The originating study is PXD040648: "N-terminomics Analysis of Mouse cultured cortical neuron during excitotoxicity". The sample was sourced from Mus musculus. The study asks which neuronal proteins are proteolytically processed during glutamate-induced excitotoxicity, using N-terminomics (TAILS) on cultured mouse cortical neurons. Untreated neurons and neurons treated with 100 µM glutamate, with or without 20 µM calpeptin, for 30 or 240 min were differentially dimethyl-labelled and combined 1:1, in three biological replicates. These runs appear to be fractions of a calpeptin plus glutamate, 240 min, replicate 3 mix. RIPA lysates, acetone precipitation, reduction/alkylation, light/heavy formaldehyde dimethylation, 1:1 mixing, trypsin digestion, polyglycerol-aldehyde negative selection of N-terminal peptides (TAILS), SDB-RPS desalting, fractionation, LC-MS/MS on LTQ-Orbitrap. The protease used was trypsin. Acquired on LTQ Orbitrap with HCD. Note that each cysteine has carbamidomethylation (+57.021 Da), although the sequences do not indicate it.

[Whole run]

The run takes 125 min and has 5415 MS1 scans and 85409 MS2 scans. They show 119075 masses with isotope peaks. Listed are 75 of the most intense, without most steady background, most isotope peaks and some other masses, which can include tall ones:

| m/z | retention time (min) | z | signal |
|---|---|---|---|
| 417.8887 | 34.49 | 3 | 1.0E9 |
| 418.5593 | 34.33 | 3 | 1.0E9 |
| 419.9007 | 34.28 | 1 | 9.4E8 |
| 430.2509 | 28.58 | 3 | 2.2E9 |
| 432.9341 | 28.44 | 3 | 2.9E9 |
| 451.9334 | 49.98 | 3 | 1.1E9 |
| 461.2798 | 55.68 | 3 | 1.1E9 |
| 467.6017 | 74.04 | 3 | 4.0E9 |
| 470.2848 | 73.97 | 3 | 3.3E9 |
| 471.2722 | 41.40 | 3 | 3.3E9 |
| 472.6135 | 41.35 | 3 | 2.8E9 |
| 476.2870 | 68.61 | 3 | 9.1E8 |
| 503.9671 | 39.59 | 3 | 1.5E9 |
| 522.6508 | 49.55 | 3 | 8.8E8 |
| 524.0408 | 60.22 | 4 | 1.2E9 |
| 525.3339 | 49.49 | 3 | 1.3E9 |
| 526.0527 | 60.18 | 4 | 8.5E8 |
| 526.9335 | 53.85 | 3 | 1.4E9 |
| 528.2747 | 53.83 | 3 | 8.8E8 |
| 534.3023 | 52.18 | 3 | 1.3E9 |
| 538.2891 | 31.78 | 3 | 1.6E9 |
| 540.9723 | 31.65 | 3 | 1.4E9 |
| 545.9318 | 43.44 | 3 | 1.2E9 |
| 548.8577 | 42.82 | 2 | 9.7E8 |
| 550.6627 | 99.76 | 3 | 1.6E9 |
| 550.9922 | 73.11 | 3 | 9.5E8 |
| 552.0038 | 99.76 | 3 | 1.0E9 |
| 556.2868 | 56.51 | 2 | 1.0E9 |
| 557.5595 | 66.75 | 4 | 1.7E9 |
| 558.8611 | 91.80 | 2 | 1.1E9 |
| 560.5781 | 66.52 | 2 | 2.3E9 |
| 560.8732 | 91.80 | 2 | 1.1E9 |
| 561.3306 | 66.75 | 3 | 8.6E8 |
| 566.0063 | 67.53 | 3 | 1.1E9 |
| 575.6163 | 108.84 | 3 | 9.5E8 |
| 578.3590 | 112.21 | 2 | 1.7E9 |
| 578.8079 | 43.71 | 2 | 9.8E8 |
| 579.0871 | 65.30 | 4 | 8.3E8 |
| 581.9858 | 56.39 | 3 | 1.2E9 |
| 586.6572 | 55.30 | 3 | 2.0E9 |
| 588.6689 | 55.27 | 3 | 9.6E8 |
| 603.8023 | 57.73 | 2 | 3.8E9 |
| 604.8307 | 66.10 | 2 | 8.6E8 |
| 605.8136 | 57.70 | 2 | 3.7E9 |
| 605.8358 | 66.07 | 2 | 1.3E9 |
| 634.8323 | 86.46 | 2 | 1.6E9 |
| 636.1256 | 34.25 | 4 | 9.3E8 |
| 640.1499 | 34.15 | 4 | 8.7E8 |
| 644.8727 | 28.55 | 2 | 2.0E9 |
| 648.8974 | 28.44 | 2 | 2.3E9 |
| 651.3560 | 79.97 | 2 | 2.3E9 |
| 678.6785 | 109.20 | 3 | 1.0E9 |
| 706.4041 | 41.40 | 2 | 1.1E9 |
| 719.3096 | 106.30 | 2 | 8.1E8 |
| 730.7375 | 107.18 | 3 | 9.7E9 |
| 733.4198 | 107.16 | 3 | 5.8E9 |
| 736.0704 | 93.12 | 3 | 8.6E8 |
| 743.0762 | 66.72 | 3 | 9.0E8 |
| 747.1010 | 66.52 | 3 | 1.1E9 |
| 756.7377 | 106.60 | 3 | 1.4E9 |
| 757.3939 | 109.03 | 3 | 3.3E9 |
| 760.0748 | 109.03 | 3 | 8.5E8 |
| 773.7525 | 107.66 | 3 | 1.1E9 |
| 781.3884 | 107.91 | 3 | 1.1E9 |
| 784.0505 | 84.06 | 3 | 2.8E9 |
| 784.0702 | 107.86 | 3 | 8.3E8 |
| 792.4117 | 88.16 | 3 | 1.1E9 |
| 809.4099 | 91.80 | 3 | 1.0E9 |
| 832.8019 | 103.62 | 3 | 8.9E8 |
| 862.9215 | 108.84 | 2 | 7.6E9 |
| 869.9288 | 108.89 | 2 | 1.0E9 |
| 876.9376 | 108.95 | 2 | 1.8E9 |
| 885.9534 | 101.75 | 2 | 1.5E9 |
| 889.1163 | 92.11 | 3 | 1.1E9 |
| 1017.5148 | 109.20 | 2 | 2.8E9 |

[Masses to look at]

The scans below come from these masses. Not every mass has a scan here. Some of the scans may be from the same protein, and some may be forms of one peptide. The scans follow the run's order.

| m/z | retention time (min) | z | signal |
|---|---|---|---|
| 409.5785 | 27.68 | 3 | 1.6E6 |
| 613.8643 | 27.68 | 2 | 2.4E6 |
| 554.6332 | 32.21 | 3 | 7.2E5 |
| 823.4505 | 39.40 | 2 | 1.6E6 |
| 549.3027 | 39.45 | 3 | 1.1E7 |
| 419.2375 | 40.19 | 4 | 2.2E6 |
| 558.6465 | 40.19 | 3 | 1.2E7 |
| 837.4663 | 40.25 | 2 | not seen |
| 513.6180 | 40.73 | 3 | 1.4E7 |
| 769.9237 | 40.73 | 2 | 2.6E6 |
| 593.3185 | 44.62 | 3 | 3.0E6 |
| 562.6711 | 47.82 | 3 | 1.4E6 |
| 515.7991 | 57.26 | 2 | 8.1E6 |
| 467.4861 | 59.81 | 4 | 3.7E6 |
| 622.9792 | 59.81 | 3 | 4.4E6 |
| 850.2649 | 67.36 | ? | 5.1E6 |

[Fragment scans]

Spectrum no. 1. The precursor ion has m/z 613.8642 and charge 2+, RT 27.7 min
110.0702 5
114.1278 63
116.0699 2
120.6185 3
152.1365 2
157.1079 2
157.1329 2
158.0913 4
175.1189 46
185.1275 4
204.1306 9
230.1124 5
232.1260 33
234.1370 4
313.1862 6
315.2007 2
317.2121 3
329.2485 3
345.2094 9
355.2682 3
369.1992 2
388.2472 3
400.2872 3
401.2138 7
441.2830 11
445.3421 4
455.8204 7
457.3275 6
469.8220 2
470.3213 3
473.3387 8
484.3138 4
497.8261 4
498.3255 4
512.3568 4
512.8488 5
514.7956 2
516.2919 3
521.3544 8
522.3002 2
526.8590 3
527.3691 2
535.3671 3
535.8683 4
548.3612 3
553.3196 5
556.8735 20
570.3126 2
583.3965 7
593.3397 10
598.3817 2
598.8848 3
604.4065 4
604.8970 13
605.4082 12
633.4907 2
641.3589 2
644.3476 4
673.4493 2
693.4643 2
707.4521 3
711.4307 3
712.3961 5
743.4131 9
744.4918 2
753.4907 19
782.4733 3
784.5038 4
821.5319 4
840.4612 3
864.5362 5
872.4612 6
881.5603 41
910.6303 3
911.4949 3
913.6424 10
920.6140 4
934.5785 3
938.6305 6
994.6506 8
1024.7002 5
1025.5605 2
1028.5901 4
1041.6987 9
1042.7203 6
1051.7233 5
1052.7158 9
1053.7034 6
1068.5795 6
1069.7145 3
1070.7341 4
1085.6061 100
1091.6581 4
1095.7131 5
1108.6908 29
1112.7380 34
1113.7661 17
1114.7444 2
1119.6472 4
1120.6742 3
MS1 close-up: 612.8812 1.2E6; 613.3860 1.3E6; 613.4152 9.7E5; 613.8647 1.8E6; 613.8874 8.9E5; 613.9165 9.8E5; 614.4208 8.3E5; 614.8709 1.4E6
Call: [Dimethyl]-LGK[Dimethyl]EVQAAQAR [strong, 90%]
Source protein: Apolipoprotein E (Apoe, P08226)
What each peak is: a1 114.1278; y1-H2O 157.1079; y1-NH3 158.0913; y1 175.1189; b3 355.2682; b4 484.3138; y9^2 514.7956; y5 516.2919; y6 644.3476; b6 711.4307; y7 743.4131; b7 782.4733; y8 872.4612; y9 1028.5901; y10-NH3 1068.5795; y10 1085.6061

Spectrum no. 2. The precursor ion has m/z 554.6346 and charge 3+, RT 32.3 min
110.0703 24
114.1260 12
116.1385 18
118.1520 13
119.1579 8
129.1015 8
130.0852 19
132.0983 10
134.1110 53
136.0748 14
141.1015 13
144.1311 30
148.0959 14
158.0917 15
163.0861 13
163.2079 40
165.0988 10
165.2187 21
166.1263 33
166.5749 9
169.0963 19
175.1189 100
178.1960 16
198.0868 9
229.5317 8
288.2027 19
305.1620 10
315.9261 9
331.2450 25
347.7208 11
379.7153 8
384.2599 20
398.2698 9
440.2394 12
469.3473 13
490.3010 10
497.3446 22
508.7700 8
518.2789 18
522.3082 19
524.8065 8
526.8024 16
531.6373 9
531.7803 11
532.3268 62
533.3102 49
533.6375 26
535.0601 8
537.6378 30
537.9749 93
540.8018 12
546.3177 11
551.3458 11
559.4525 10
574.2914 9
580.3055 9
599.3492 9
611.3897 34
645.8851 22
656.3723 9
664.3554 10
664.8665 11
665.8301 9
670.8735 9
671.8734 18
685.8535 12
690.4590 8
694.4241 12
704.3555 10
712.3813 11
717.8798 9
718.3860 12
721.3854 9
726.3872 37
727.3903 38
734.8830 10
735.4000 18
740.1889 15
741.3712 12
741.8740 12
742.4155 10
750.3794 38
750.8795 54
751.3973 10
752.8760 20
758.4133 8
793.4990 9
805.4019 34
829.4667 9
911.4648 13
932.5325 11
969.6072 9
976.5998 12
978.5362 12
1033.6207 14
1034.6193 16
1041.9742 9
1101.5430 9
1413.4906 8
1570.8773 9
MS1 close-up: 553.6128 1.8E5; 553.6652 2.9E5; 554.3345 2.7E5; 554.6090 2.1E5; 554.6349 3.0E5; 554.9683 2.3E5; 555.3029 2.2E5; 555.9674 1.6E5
Call: [Dimethyl]-KGVAINM[Oxidation]VTEEDK[Dimethyl]R [weak, 45%]; or K[Dimethyl]GVAINM[Oxidation]VTEEDK[Dimethyl]R [very weak, 30%]
Source protein: Eukaryotic initiation factor 4A-I (Eif4a1, P60843), if the peptide is right
What each peak is under the best match: y1-NH3 158.0917; y2^2 166.1263; y1 175.1189; y2 331.2450; b7^2 379.7153; b4 384.2599; a5 469.3473; b5 497.3446; b6 611.3897; b7-CH4SO 694.4241; y5 704.3555; y6 805.4019

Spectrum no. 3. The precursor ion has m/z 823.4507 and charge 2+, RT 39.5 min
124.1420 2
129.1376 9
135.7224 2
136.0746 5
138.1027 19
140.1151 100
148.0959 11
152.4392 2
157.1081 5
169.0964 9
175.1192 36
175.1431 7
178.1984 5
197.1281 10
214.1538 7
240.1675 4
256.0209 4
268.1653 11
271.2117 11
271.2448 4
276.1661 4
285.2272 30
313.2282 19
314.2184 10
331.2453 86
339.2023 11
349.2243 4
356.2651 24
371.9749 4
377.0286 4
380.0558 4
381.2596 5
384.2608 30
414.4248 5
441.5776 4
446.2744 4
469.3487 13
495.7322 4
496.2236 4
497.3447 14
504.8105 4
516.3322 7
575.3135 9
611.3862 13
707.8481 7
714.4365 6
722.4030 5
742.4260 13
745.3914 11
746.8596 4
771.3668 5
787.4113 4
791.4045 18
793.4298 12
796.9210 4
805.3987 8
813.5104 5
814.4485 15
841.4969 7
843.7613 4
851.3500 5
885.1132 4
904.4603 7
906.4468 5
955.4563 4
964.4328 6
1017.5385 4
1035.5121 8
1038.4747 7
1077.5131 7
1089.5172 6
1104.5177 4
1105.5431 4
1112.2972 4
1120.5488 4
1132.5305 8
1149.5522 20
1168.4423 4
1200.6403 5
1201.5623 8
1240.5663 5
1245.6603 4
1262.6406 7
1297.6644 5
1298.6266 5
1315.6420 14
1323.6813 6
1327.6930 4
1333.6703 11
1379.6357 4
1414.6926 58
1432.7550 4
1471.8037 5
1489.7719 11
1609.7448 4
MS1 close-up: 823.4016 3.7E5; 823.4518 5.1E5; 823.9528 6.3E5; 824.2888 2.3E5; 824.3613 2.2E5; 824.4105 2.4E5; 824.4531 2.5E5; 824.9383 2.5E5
Call: [Dimethyl]-KGVAINMVTEEDK[Dimethyl]R [strong, 85%]; or K[Dimethyl]GVAINMVTEEDK[Dimethyl]R [very weak, 5%]
Source protein: Eukaryotic initiation factor 4A-I (Eif4a1, P60843)
What each peak is under the best match: a1 129.1376; y1-H2O 157.1081; y1 175.1192; b2-NH3 197.1281; b2 214.1538; a3 285.2272; b3 313.2282; y2-NH3 314.2184; y2 331.2453; a4 356.2651; b4 384.2608; y3 446.2744; a5 469.3487; b5 497.3447; y4 575.3135; b6 611.3862; a7 714.4365; b7 742.4260; y13^2 745.3914; y6 805.3987; precursor-H2O^2 814.4485; b8 841.4969; y7 904.4603; y8 1035.5121; y9-NH3 1132.5305; y9 1149.5522; b11 1200.6403; y10 1262.6406; b12-H2O 1297.6644; b12-NH3 1298.6266; b12 1315.6420; y11 1333.6703; y12 1432.7550; b13 1471.8037; y13 1489.7719

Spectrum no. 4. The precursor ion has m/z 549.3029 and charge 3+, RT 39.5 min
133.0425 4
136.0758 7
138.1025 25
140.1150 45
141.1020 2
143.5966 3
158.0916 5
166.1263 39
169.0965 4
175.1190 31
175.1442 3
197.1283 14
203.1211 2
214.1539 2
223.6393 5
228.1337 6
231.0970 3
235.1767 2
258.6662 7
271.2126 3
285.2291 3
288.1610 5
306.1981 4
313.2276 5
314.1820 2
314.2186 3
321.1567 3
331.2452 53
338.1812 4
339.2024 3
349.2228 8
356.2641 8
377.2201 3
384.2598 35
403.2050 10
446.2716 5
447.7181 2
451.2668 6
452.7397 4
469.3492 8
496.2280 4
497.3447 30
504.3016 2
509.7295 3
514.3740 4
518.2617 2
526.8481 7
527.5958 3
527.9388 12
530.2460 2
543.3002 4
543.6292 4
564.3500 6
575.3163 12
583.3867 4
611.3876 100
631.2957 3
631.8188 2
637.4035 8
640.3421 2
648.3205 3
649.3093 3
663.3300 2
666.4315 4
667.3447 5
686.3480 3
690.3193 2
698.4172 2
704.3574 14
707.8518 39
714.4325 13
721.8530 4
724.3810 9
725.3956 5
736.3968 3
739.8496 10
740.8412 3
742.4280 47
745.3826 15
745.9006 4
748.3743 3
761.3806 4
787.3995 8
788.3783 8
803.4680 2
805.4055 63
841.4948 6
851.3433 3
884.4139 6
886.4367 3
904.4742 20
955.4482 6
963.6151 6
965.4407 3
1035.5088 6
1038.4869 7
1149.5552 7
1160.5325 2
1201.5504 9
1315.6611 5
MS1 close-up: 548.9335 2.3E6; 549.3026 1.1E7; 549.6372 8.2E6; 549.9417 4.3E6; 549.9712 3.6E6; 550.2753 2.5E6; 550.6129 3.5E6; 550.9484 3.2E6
Same neutral mass as scan 3, in a different charge state and at about the same time. A modification may sit on another residue here, which would move the fragments between the two sites. Shared peaks include that scan's y2, y3, y4, y6, y7, y8, y9 and y13^2.
Call: K[Dimethyl]GVAINMVTEEDK[Dimethyl]R [strong, 85%]
Source protein: Eukaryotic initiation factor 4A-I (Eif4a1, P60843)
What each peak is: y1-NH3 158.0916; y2^2 166.1263; y1 175.1190; b2-NH3 197.1283; b2 214.1539; y3^2 223.6393; IN internal 228.1337; TE internal 231.0970; a3 285.2291; y4^2 288.1610; b6^2 306.1981; b3 313.2276; y2-NH3 314.2186; y2 331.2452; a4 356.2641; b4 384.2598; y6^2 403.2050; y3 446.2716; y7^2 452.7397; a5 469.3492; b5 497.3447; y8^2 518.2617; EEDK[Dimethyl] internal 530.2460; precursor-H2O^3 543.3002; precursor-NH3^3 543.6292; y4 575.3163; b6 611.3876; y10^2 631.8188; y11^2 667.3447; y5-H2O 686.3480; y5 704.3574; a7 714.4325; b7-NH3 725.3956; b13^2 736.3968; b7 742.4280; y13^2 745.3826; y6-H2O 787.3995; y6-NH3 788.3783; y6 805.4055; b8 841.4948; y7 904.4742; y8 1035.5088; y9 1149.5552; b12 1315.6611

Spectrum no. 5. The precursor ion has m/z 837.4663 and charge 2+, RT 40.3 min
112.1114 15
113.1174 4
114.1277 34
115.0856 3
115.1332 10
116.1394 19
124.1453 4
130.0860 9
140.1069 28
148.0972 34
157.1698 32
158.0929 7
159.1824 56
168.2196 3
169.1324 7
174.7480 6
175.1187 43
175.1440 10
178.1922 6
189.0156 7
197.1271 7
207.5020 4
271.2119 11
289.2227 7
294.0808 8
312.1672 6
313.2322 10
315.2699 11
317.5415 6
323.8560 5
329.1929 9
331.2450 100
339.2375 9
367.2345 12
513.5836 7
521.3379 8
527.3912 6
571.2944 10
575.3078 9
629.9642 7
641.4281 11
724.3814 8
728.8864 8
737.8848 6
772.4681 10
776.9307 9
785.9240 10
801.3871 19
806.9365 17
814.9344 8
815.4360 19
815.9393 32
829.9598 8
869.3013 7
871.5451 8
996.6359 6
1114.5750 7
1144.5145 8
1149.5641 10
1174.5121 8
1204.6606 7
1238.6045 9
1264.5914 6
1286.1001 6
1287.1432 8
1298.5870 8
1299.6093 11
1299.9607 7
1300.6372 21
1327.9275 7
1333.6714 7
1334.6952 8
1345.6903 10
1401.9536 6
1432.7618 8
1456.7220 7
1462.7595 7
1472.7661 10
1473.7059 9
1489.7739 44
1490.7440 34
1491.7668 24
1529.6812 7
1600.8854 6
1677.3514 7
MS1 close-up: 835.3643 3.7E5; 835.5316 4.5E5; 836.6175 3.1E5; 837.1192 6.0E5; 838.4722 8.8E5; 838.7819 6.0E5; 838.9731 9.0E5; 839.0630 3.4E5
Compared with scan 4, the neutral mass is about 28.03 Da heavier. The peaks in common include scan 4's y1, y2, y4 and y9.
Call: [Dimethyl]-K[Dimethyl]GVAINMVTEEDK[Dimethyl]R [strong, 90%]
Source protein: Eukaryotic initiation factor 4A-I (Eif4a1, P60843)
What each peak is: a1 157.1698; y1-NH3 158.0929; y1 175.1187; y2-H2O 313.2322; y2 331.2450; y4 575.3078; y9 1149.5641; y11 1333.6714; y12 1432.7618; y13-NH3 1472.7661; y13 1489.7739

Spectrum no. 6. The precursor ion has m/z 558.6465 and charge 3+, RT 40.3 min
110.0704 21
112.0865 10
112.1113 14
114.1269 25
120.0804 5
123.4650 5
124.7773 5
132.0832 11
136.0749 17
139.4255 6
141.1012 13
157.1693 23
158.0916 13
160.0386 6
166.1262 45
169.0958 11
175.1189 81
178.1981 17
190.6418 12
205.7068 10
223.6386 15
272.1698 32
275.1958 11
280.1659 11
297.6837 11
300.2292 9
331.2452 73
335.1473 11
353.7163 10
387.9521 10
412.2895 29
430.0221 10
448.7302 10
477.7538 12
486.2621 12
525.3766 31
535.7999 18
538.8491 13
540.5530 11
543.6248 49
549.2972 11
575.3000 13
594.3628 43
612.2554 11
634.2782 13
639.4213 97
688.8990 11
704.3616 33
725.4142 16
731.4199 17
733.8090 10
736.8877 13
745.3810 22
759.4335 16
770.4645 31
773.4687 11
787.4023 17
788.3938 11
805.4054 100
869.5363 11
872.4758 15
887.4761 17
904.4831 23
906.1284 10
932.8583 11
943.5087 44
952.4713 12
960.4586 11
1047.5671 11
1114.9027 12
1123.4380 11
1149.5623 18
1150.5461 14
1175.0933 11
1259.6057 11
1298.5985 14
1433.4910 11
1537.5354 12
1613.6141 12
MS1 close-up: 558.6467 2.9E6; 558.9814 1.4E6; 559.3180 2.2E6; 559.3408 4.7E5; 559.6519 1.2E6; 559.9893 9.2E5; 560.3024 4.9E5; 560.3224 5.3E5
Same neutral mass as scan 5, at another charge and at about the same time. Shared peaks include scan 5's y1, y2 and y9.
Call: [Dimethyl]-K[Dimethyl]GVAINMVTEEDK[Dimethyl]R [strong, 90%]
Source protein: Eukaryotic initiation factor 4A-I (Eif4a1, P60843)
What each peak is: Imm-R-NH3 112.0865; a1 157.1693; y1-NH3 158.0916; y2^2 166.1262; y1 175.1189; y3^2 223.6386; y2 331.2452; b4 412.2895; b5 525.3766; b6 639.4213; y5 704.3616; y13-NH3^2 736.8877; y13^2 745.3810; b7 770.4645; y6-H2O 787.4023; y6-NH3 788.3938; y6 805.4054; b8 869.5363; y7 904.4831; y9 1149.5623

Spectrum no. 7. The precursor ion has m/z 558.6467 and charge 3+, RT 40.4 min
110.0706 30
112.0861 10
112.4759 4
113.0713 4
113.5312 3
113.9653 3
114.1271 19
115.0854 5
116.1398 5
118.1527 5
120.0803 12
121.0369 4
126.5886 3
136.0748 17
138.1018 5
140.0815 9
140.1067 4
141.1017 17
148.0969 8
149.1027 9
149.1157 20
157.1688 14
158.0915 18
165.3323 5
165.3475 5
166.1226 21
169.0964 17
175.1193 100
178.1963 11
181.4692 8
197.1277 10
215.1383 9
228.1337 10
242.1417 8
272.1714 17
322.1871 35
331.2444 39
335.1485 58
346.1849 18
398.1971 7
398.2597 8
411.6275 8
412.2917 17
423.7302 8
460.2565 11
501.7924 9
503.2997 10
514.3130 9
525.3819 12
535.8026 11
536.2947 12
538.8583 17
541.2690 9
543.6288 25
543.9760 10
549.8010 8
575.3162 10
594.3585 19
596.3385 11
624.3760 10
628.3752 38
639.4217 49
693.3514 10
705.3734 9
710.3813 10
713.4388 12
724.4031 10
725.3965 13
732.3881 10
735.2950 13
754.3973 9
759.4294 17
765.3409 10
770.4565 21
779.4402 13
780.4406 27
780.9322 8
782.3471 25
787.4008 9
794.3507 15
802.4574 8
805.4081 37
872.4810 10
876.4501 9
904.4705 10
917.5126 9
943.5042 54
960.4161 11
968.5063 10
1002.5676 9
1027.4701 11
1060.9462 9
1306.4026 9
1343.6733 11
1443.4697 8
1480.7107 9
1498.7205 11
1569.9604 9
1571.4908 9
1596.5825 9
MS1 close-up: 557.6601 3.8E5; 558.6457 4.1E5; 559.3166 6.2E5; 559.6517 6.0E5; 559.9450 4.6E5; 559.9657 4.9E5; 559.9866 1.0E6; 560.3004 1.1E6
Same neutral mass as scan 5, at another charge and at about the same time. Shared peaks include scan 5's y1, y2 and y4.
Call: [Dimethyl]-K[Dimethyl]GVAINMVTEEDK[Dimethyl]R [strong, 90%]
Source protein: Eukaryotic initiation factor 4A-I (Eif4a1, P60843)
What each peak is: Imm-R-NH3 112.0861; a1 157.1688; y1-NH3 158.0915; y1 175.1193; GVA internal 228.1337; y2 331.2444; b4 412.2917; b5 525.3819; y4 575.3162; b6 639.4217; b7 770.4565; y6-H2O 787.4008; y6 805.4081; y7 904.4705; b12 1343.6733

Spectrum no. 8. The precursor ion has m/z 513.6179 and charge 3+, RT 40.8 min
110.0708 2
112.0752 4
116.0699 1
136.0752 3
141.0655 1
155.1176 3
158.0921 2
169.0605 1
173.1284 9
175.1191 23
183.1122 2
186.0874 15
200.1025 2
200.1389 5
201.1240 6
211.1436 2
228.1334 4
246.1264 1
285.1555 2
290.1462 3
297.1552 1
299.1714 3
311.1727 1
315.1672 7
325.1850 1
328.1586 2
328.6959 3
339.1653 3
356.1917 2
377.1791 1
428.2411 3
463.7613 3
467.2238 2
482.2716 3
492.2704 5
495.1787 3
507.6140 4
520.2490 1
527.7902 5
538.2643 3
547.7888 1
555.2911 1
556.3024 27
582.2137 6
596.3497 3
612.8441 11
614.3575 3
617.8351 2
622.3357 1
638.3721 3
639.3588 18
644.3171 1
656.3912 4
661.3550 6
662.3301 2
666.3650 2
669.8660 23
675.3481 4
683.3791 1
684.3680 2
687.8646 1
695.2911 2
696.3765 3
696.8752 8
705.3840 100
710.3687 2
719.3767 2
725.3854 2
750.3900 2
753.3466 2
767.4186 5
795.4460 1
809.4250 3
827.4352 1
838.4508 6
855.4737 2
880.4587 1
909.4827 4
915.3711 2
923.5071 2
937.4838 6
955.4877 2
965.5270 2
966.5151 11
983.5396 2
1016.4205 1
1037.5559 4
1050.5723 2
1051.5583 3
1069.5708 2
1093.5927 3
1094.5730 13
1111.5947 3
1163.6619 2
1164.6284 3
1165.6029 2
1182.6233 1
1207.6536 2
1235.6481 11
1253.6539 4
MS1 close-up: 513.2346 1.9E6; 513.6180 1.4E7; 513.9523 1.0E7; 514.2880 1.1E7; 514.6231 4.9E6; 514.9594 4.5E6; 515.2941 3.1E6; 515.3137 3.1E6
Call: [Dimethyl]-TANLGAGAAQPLRDR [strong, 90%]
Source protein: Apolipoprotein E (Apoe, P08226)
What each peak is: y1-NH3 158.0921; a2 173.1284; y1 175.1191; b2-H2O 183.1122; AN internal 186.0874; AQ internal 200.1025; NL-CO internal 200.1389; b2 201.1240; PL internal 211.1436; NL internal 228.1334; NLG internal 285.1555; y2 290.1462; b3-H2O 297.1552; ANL internal 299.1714; b3 315.1672; y5^2 328.6959; ANLG internal 356.1917; y7^2 428.2411; y8^2 463.7613; PLRD internal 482.2716; y9^2 492.2704; precursor-H2O^3 507.6140; y10^2 527.7902; y11-NH3^2 547.7888; b6 556.3024; y12^2 612.8441; y5-H2O 638.3721; y5-NH3 639.3588; y5 656.3912; y13-NH3^2 661.3550; b8-H2O 666.3650; y13^2 669.8660; b8 684.3680; y14-H2O^2 696.3765; y14-NH3^2 696.8752; y14^2 705.3840; y6-NH3 767.4186; y7-NH3 838.4508; y7 855.4737; y8-NH3 909.4827; y9-H2O 965.5270; y9-NH3 966.5151; y9 983.5396; y10-NH3 1037.5559; b12 1093.5927; y11-NH3 1094.5730; y11 1111.5947; y12-NH3 1207.6536

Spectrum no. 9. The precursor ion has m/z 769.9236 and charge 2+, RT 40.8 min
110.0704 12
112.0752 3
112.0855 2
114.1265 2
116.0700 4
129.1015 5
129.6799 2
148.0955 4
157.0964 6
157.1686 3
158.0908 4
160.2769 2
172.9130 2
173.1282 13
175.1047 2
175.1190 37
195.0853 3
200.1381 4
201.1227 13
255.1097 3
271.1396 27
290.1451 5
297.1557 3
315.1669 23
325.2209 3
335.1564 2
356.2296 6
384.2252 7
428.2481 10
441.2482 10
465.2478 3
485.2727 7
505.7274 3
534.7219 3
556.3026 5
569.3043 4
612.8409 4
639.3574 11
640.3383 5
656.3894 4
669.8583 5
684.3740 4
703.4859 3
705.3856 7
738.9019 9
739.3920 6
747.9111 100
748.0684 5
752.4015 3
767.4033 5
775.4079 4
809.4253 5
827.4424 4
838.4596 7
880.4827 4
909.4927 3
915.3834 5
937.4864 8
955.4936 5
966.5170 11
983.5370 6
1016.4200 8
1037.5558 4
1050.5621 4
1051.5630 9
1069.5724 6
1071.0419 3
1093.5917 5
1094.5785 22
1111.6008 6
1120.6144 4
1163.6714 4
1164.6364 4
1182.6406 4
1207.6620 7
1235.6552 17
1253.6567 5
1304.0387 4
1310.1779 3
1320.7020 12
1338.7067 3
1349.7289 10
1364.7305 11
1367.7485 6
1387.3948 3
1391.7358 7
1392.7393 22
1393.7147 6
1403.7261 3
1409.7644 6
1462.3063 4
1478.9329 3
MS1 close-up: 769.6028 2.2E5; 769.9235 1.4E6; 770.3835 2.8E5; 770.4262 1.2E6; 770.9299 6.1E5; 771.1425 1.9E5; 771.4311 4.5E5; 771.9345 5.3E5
The same neutral mass as scan 8, at another charge and at about the same time. Shared peaks include scan 8's y1, y2, y5, y9, y11, y12^2, y13^2 and y14^2.
Call: [Dimethyl]-TANLGAGAAQPLRDR [strong, 90%]
Source protein: Apolipoprotein E (Apoe, P08226)
What each peak is: Imm-R-NH3 112.0855; y1-NH3 158.0908; a2 173.1282; y1 175.1190; b2 201.1227; AAQ internal 271.1396; y2 290.1451; b3-H2O 297.1557; b3 315.1669; b4 428.2481; b5 485.2727; b6 556.3026; y12^2 612.8409; y5-NH3 639.3574; y5 656.3894; y13^2 669.8583; b8 684.3740; y14^2 705.3856; y6-NH3 767.4033; y7-NH3 838.4596; y8-NH3 909.4927; y9-NH3 966.5170; y9 983.5370; y10-NH3 1037.5558; b12 1093.5917; y11-NH3 1094.5785; y11 1111.6008; y12-NH3 1207.6620; y13-H2O 1320.7020; y13 1338.7067; b14 1364.7305; y14-H2O 1391.7358; y14-NH3 1392.7393; y14 1409.7644

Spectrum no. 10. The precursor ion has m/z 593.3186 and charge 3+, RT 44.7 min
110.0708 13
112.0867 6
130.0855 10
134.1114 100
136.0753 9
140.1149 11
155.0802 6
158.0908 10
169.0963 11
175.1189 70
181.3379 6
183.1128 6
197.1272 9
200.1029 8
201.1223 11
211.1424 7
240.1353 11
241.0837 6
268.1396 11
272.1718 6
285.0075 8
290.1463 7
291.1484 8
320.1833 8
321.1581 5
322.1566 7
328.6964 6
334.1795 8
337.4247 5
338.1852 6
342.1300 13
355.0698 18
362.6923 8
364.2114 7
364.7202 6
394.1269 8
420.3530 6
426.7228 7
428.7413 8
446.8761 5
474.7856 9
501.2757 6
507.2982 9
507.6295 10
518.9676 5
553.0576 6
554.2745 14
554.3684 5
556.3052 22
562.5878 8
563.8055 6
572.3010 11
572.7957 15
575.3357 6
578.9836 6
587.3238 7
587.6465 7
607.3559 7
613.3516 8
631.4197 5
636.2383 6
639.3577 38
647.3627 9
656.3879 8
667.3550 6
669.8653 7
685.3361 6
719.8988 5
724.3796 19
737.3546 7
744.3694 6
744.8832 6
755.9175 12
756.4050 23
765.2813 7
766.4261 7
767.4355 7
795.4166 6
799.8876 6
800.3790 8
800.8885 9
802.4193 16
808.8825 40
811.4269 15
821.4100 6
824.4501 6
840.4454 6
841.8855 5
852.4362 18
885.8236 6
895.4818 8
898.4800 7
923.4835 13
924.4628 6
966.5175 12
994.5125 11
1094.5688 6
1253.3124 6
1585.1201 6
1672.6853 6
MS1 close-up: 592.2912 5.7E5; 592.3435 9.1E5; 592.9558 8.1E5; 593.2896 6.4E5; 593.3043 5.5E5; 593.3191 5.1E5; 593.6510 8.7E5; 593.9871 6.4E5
Relative to scan 9, this peptide measures about 239.10 Da heavier. Recurring here: scan 9's y1, y2, y5 and y13^2. Shifted by that mass: scan 9's b3 to 554.2745 (b5 here), b4 to 667.3550 (b6 here), b5 to 724.3796 (b7 here), b6 to 795.4166 (b8 here), b8 to 923.4835 (b10 here).
Call: [Gln->pyro-Glu]-QRTANLGAGAAQPLRDR [very strong, 99%]
Source protein: Apolipoprotein E (Apoe, P08226)
What each peak is: Imm-R-NH3 112.0867; y1-NH3 158.0908; y1 175.1189; AGA internal 200.1029; b2 268.1396; y2 290.1463; y5-NH3^2 320.1833; y5^2 328.6964; b6^2 334.1795; b7^2 362.6923; b9^2 426.7228; b5 554.2745; y11^2 556.3052; precursor-H2O^3 587.3238; precursor-NH3^3 587.6465; y5-NH3 639.3577; y5 656.3879; b6 667.3550; y13^2 669.8653; b7 724.3796; y15^2 755.9175; y6-H2O 766.4261; b8 795.4166; b16^2 802.4193; b9 852.4362; a10 895.4818; b10 923.4835; y9-NH3 966.5175; b11 994.5125; y11-NH3 1094.5688

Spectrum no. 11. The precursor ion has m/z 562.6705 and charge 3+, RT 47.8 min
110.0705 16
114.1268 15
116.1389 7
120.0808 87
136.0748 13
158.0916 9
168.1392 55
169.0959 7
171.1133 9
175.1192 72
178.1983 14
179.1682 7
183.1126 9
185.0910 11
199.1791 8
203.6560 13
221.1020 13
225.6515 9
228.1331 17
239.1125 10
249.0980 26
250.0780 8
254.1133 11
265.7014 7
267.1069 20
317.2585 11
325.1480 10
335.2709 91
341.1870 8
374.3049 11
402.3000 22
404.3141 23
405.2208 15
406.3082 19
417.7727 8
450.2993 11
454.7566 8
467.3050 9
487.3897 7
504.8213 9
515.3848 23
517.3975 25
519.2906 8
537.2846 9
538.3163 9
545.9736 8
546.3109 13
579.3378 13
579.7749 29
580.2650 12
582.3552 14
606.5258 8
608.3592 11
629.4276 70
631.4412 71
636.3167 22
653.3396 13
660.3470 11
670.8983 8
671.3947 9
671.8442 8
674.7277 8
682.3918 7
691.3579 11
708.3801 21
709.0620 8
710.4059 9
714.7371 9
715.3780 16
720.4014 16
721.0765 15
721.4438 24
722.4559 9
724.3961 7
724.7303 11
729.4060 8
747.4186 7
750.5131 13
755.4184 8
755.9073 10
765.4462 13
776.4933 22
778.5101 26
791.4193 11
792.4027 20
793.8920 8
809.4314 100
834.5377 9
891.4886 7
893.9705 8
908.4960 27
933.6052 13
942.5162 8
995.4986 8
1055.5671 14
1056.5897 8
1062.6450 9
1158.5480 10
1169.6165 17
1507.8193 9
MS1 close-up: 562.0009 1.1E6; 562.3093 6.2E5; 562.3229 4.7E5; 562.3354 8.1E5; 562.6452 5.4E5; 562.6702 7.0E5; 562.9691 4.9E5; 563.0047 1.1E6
Call: [Dimethyl:2H(4)]-K[Dimethyl:2H(4)]GVAINMVTEEDK[Dimethyl:2H(4)]R [strong, 90%]
Source protein: Eukaryotic initiation factor 4A-I (Eif4a1, P60843)
What each peak is: y1-NH3 158.0916; y2^2 168.1392; y1 175.1192; y3^2 225.6515; GVA internal 228.1331; y2-H2O 317.2585; y2 335.2709; y6^2 405.2208; y3 450.2993; y7^2 454.7566; y4 579.3378; y11-H2O^2 660.3470; y5-NH3 691.3579; y5 708.3801; a7 750.5131; b7 778.5101; y6-H2O 791.4193; y6-NH3 792.4027; y6 809.4314; y7-NH3 891.4886; y7 908.4960

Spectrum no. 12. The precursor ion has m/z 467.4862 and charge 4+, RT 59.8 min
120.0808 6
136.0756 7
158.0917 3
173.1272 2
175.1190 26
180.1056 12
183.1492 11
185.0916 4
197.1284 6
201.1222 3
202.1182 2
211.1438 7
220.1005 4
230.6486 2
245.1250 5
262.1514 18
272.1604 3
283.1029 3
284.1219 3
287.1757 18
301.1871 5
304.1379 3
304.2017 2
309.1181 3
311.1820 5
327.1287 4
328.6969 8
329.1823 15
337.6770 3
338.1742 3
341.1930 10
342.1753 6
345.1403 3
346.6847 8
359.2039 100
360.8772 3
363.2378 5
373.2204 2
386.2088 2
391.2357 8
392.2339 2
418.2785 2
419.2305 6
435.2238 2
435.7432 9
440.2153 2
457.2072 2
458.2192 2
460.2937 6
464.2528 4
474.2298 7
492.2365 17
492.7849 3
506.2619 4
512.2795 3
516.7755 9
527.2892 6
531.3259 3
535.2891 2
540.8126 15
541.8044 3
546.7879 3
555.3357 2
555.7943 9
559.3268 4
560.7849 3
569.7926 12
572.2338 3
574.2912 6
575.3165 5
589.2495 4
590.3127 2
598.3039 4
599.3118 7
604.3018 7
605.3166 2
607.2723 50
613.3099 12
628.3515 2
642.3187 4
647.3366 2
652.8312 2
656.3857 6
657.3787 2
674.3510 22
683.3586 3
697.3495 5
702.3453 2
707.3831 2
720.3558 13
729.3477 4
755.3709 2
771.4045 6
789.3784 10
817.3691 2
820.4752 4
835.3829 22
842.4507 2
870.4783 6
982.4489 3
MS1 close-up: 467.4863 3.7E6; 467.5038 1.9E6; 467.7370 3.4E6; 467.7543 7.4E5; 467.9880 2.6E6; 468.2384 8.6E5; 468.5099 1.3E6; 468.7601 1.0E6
Call: DGK[Dimethyl]YDLDFK[Dimethyl]SPADPSR [strong, 85%]
Source protein: Gamma-enolase (Eno2, P17183)
What each peak is: Imm-F 120.0808; Imm-Y 136.0756; y1-NH3 158.0917; y1 175.1190; y3^2 180.1056; SP internal 185.0916; y2-NH3 245.1250; y2 262.1514; PAD internal 284.1219; a3 301.1871; b5^2 304.1379; FK[Dimethyl] internal 304.2017; b3 329.1823; y3-H2O 341.1930; y3-NH3 342.1753; y3 359.2039; FK[Dimethyl]S-H2O internal 373.2204; FK[Dimethyl]S internal 391.2357; DFK[Dimethyl] internal 419.2305; K[Dimethyl]YD internal 435.2238; y4-NH3 457.2072; y4 474.2298; DFK[Dimethyl]S internal 506.2619; y9^2 516.7755; b9-H2O^2 560.7849; b9^2 569.7926; y10^2 574.2912; b10-H2O^2 604.3018; b5 607.2723; b10^2 613.3099; y6 642.3187; b11-H2O^2 652.8312; b12^2 697.3495; b6-H2O 702.3453; b6 720.3558; y7 729.3477; b7-H2O 817.3691; b7 835.3829; b8 982.4489

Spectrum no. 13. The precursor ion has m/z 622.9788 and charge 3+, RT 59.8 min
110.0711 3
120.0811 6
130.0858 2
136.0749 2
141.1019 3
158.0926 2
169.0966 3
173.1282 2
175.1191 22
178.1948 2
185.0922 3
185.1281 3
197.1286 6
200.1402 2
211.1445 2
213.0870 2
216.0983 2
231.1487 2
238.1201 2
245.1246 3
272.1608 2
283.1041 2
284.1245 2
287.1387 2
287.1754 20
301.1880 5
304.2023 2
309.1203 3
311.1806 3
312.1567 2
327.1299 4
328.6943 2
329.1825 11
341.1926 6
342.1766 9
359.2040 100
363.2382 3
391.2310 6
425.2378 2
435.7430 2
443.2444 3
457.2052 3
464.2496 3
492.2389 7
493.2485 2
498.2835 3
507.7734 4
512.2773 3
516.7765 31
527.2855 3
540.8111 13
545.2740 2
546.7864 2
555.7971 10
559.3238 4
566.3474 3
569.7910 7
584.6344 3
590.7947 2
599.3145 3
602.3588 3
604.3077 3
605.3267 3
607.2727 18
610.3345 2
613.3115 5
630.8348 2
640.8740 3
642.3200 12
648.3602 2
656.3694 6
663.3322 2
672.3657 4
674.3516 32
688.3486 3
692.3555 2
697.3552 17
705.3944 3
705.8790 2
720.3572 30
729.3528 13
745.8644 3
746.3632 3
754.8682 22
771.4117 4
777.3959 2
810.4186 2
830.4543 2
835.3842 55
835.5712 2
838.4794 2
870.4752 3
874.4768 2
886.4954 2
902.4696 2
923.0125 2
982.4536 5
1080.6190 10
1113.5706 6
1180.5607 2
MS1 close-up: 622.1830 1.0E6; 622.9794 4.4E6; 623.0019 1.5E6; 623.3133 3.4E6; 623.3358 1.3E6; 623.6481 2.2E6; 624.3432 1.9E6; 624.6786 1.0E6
The same neutral mass as scan 12, at another charge and at about the same time. Shared peaks include that scan's b9^2, b10^2, b12^2, y1, y3, y6, y7 and y9^2.
Call: DGK[Dimethyl]YDLDFK[Dimethyl]SPADPSR [strong, 85%]
Source protein: Gamma-enolase (Eno2, P17183)
What each peak is: Imm-F 120.0811; Imm-Y 136.0749; PA-CO internal 141.1019; y1-NH3 158.0926; PA internal 169.0966; y1 175.1191; SP internal 185.0922; DP internal 213.0870; y2-NH3 245.1246; PAD internal 284.1245; a3 301.1880; FK[Dimethyl] internal 304.2023; b3-NH3 312.1567; b3 329.1825; y3-H2O 341.1926; y3-NH3 342.1766; y3 359.2040; y8^2 443.2444; y4-NH3 457.2052; y9-H2O^2 507.7734; y9^2 516.7765; y5 545.2740; b9^2 569.7910; y15^3 584.6344; b10-H2O^2 604.3077; b5 607.2727; b10^2 613.3115; y11^2 630.8348; y6 642.3200; y12^2 688.3486; b12^2 697.3552; b6 720.3572; y7 729.3528; b13-H2O^2 745.8644; b13-H2O^2+i 746.3632; b13^2 754.8682; b7 835.3842; b8 982.4536

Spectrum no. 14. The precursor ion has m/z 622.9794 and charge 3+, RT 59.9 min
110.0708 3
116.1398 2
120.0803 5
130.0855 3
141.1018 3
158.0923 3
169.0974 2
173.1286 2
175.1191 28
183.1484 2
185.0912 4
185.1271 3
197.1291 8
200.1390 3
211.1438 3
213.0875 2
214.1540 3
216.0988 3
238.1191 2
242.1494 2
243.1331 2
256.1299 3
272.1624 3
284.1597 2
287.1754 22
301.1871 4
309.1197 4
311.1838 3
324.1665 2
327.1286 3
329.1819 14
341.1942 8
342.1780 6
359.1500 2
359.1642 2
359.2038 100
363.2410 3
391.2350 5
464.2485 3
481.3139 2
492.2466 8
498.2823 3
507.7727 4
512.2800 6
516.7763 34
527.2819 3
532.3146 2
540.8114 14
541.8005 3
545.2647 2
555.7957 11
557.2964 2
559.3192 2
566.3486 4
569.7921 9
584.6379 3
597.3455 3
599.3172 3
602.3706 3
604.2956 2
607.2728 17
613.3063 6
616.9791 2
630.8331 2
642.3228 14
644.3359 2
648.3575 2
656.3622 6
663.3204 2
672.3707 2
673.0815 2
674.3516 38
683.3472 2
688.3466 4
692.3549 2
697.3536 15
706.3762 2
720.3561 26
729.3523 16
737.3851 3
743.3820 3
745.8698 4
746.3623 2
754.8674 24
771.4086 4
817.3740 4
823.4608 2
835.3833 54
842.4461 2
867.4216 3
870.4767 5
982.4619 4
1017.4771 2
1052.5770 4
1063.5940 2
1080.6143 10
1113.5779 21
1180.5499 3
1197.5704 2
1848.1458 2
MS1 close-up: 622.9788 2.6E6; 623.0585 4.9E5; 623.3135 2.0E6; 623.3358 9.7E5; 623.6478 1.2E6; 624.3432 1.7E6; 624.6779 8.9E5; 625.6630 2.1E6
Same neutral mass as scan 12, at another charge and at about the same time. The peaks in common include that scan's b9^2, b10^2, b12^2, y1, y3, y6, y7 and y9^2.
Call: DGK[Dimethyl]YDLDFK[Dimethyl]SPADPSR [strong, 85%]
Source protein: Gamma-enolase (Eno2, P17183)
What each peak is: Imm-F 120.0803; PA-CO internal 141.1018; y1-NH3 158.0923; PA internal 169.0974; y1 175.1191; SP internal 185.0912; DP internal 213.0875; GK[Dimethyl] internal 214.1540; SPA-H2O internal 238.1191; SPA internal 256.1299; a3 301.1871; b3 329.1819; y3-H2O 341.1942; y3-NH3 342.1780; y3 359.2038; FK[Dimethyl]S internal 391.2350; a4 464.2485; b4 492.2466; y9-H2O^2 507.7727; y9^2 516.7763; LDFK[Dimethyl] internal 532.3146; y5 545.2647; b9^2 569.7921; y15^3 584.6379; b5 607.2728; b10^2 613.3063; precursor-H2O^3 616.9791; y11^2 630.8331; y6 642.3228; y12^2 688.3466; b12^2 697.3536; b6 720.3561; y7 729.3523; b13^2 754.8674; b7-H2O 817.3740; b7 835.3833

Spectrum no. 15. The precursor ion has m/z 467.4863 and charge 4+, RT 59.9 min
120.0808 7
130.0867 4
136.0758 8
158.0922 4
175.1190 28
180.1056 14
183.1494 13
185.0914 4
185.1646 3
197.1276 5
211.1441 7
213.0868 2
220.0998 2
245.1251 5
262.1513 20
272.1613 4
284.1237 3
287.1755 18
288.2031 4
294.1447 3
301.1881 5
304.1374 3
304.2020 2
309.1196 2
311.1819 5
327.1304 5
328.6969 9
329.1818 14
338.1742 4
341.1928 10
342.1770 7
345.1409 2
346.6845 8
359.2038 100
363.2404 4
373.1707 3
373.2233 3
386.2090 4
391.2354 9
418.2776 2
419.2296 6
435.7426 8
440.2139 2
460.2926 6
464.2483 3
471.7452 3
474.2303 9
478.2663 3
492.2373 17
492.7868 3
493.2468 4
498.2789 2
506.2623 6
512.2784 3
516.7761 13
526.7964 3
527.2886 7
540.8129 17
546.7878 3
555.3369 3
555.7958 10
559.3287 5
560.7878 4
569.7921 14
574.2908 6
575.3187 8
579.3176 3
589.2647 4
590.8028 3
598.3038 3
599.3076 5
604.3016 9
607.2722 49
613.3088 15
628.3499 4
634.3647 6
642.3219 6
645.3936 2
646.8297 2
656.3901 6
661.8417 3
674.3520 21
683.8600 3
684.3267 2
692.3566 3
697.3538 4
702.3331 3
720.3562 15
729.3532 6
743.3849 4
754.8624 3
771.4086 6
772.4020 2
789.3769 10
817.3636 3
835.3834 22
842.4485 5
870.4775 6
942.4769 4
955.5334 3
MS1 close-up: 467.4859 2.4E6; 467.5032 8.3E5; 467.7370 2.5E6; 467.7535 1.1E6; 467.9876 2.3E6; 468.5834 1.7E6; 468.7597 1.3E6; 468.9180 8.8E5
Same neutral mass as scan 14, in a different charge state and at about the same time. Recurring here: that scan's b10^2, b12^2, b13^2, y1, y3, y6, y7 and y9^2.
Call: DGK[Dimethyl]YDLDFK[Dimethyl]SPADPSR [strong, 85%]
Source protein: Gamma-enolase (Eno2, P17183)
What each peak is: Imm-F 120.0808; Imm-Y 136.0758; y1-NH3 158.0922; y1 175.1190; y3^2 180.1056; SP internal 185.0914; DP internal 213.0868; y2-NH3 245.1251; y2 262.1513; PAD internal 284.1237; a3 301.1881; b5^2 304.1374; FK[Dimethyl] internal 304.2020; b3 329.1818; y3-H2O 341.1928; y3-NH3 342.1770; y3 359.2038; FK[Dimethyl]S-H2O internal 373.2233; FK[Dimethyl]S internal 391.2354; DFK[Dimethyl] internal 419.2296; y4 474.2303; DFK[Dimethyl]S internal 506.2623; y9^2 516.7761; b9-H2O^2 560.7878; b9^2 569.7921; y10^2 574.2908; b5-H2O 589.2647; b10-H2O^2 604.3016; b5 607.2722; b10^2 613.3088; y6 642.3219; b11^2 661.8417; a6 692.3566; b12^2 697.3538; b6 720.3562; y7 729.3532; b13^2 754.8624; b7 835.3834

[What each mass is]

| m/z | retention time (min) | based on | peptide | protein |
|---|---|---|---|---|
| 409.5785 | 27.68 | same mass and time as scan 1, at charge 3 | [Dimethyl]-LGK[Dimethyl]EVQAAQAR | Apoe |
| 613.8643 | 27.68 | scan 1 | [Dimethyl]-LGK[Dimethyl]EVQAAQAR | Apoe |
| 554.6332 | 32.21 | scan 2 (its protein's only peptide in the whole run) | [Dimethyl]-KGVAINM[Oxidation]VTEEDK[Dimethyl]R (only a guess) | Eif4a1, if the peptide is right (rests on one peptide) |
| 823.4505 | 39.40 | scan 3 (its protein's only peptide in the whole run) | [Dimethyl]-KGVAINMVTEEDK[Dimethyl]R (site uncertain) | Eif4a1 (rests on one peptide) |
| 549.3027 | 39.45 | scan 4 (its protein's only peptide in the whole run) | K[Dimethyl]GVAINMVTEEDK[Dimethyl]R | Eif4a1 (rests on one peptide) |
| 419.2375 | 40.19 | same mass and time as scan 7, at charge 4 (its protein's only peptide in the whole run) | [Dimethyl]-K[Dimethyl]GVAINMVTEEDK[Dimethyl]R | Eif4a1 (rests on one peptide) |
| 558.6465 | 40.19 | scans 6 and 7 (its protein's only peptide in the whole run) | [Dimethyl]-K[Dimethyl]GVAINMVTEEDK[Dimethyl]R | Eif4a1 (rests on one peptide) |
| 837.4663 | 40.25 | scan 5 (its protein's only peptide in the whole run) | [Dimethyl]-K[Dimethyl]GVAINMVTEEDK[Dimethyl]R | Eif4a1 (rests on one peptide) |
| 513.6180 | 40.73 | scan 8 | [Dimethyl]-TANLGAGAAQPLRDR | Apoe |
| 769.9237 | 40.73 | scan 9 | [Dimethyl]-TANLGAGAAQPLRDR | Apoe |
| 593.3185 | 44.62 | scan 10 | [Gln->pyro-Glu]-QRTANLGAGAAQPLRDR | Apoe |
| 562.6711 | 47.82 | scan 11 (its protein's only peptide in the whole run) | [Dimethyl:2H(4)]-K[Dimethyl:2H(4)]GVAINMVTEEDK[Dimethyl:2H(4)]R | Eif4a1 (rests on one peptide) |
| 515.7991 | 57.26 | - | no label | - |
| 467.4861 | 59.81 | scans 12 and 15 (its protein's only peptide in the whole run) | DGK[Dimethyl]YDLDFK[Dimethyl]SPADPSR | Eno2 (rests on one peptide) |
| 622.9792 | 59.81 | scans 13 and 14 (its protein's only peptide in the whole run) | DGK[Dimethyl]YDLDFK[Dimethyl]SPADPSR | Eno2 (rests on one peptide) |
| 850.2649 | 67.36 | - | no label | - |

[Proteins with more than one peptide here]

- Scans 1, 8, 9 and 10: 3 peptides of Apolipoprotein E (Apoe, P08226). These scans cover residues 103-113 and 200-216 of its 311 residues.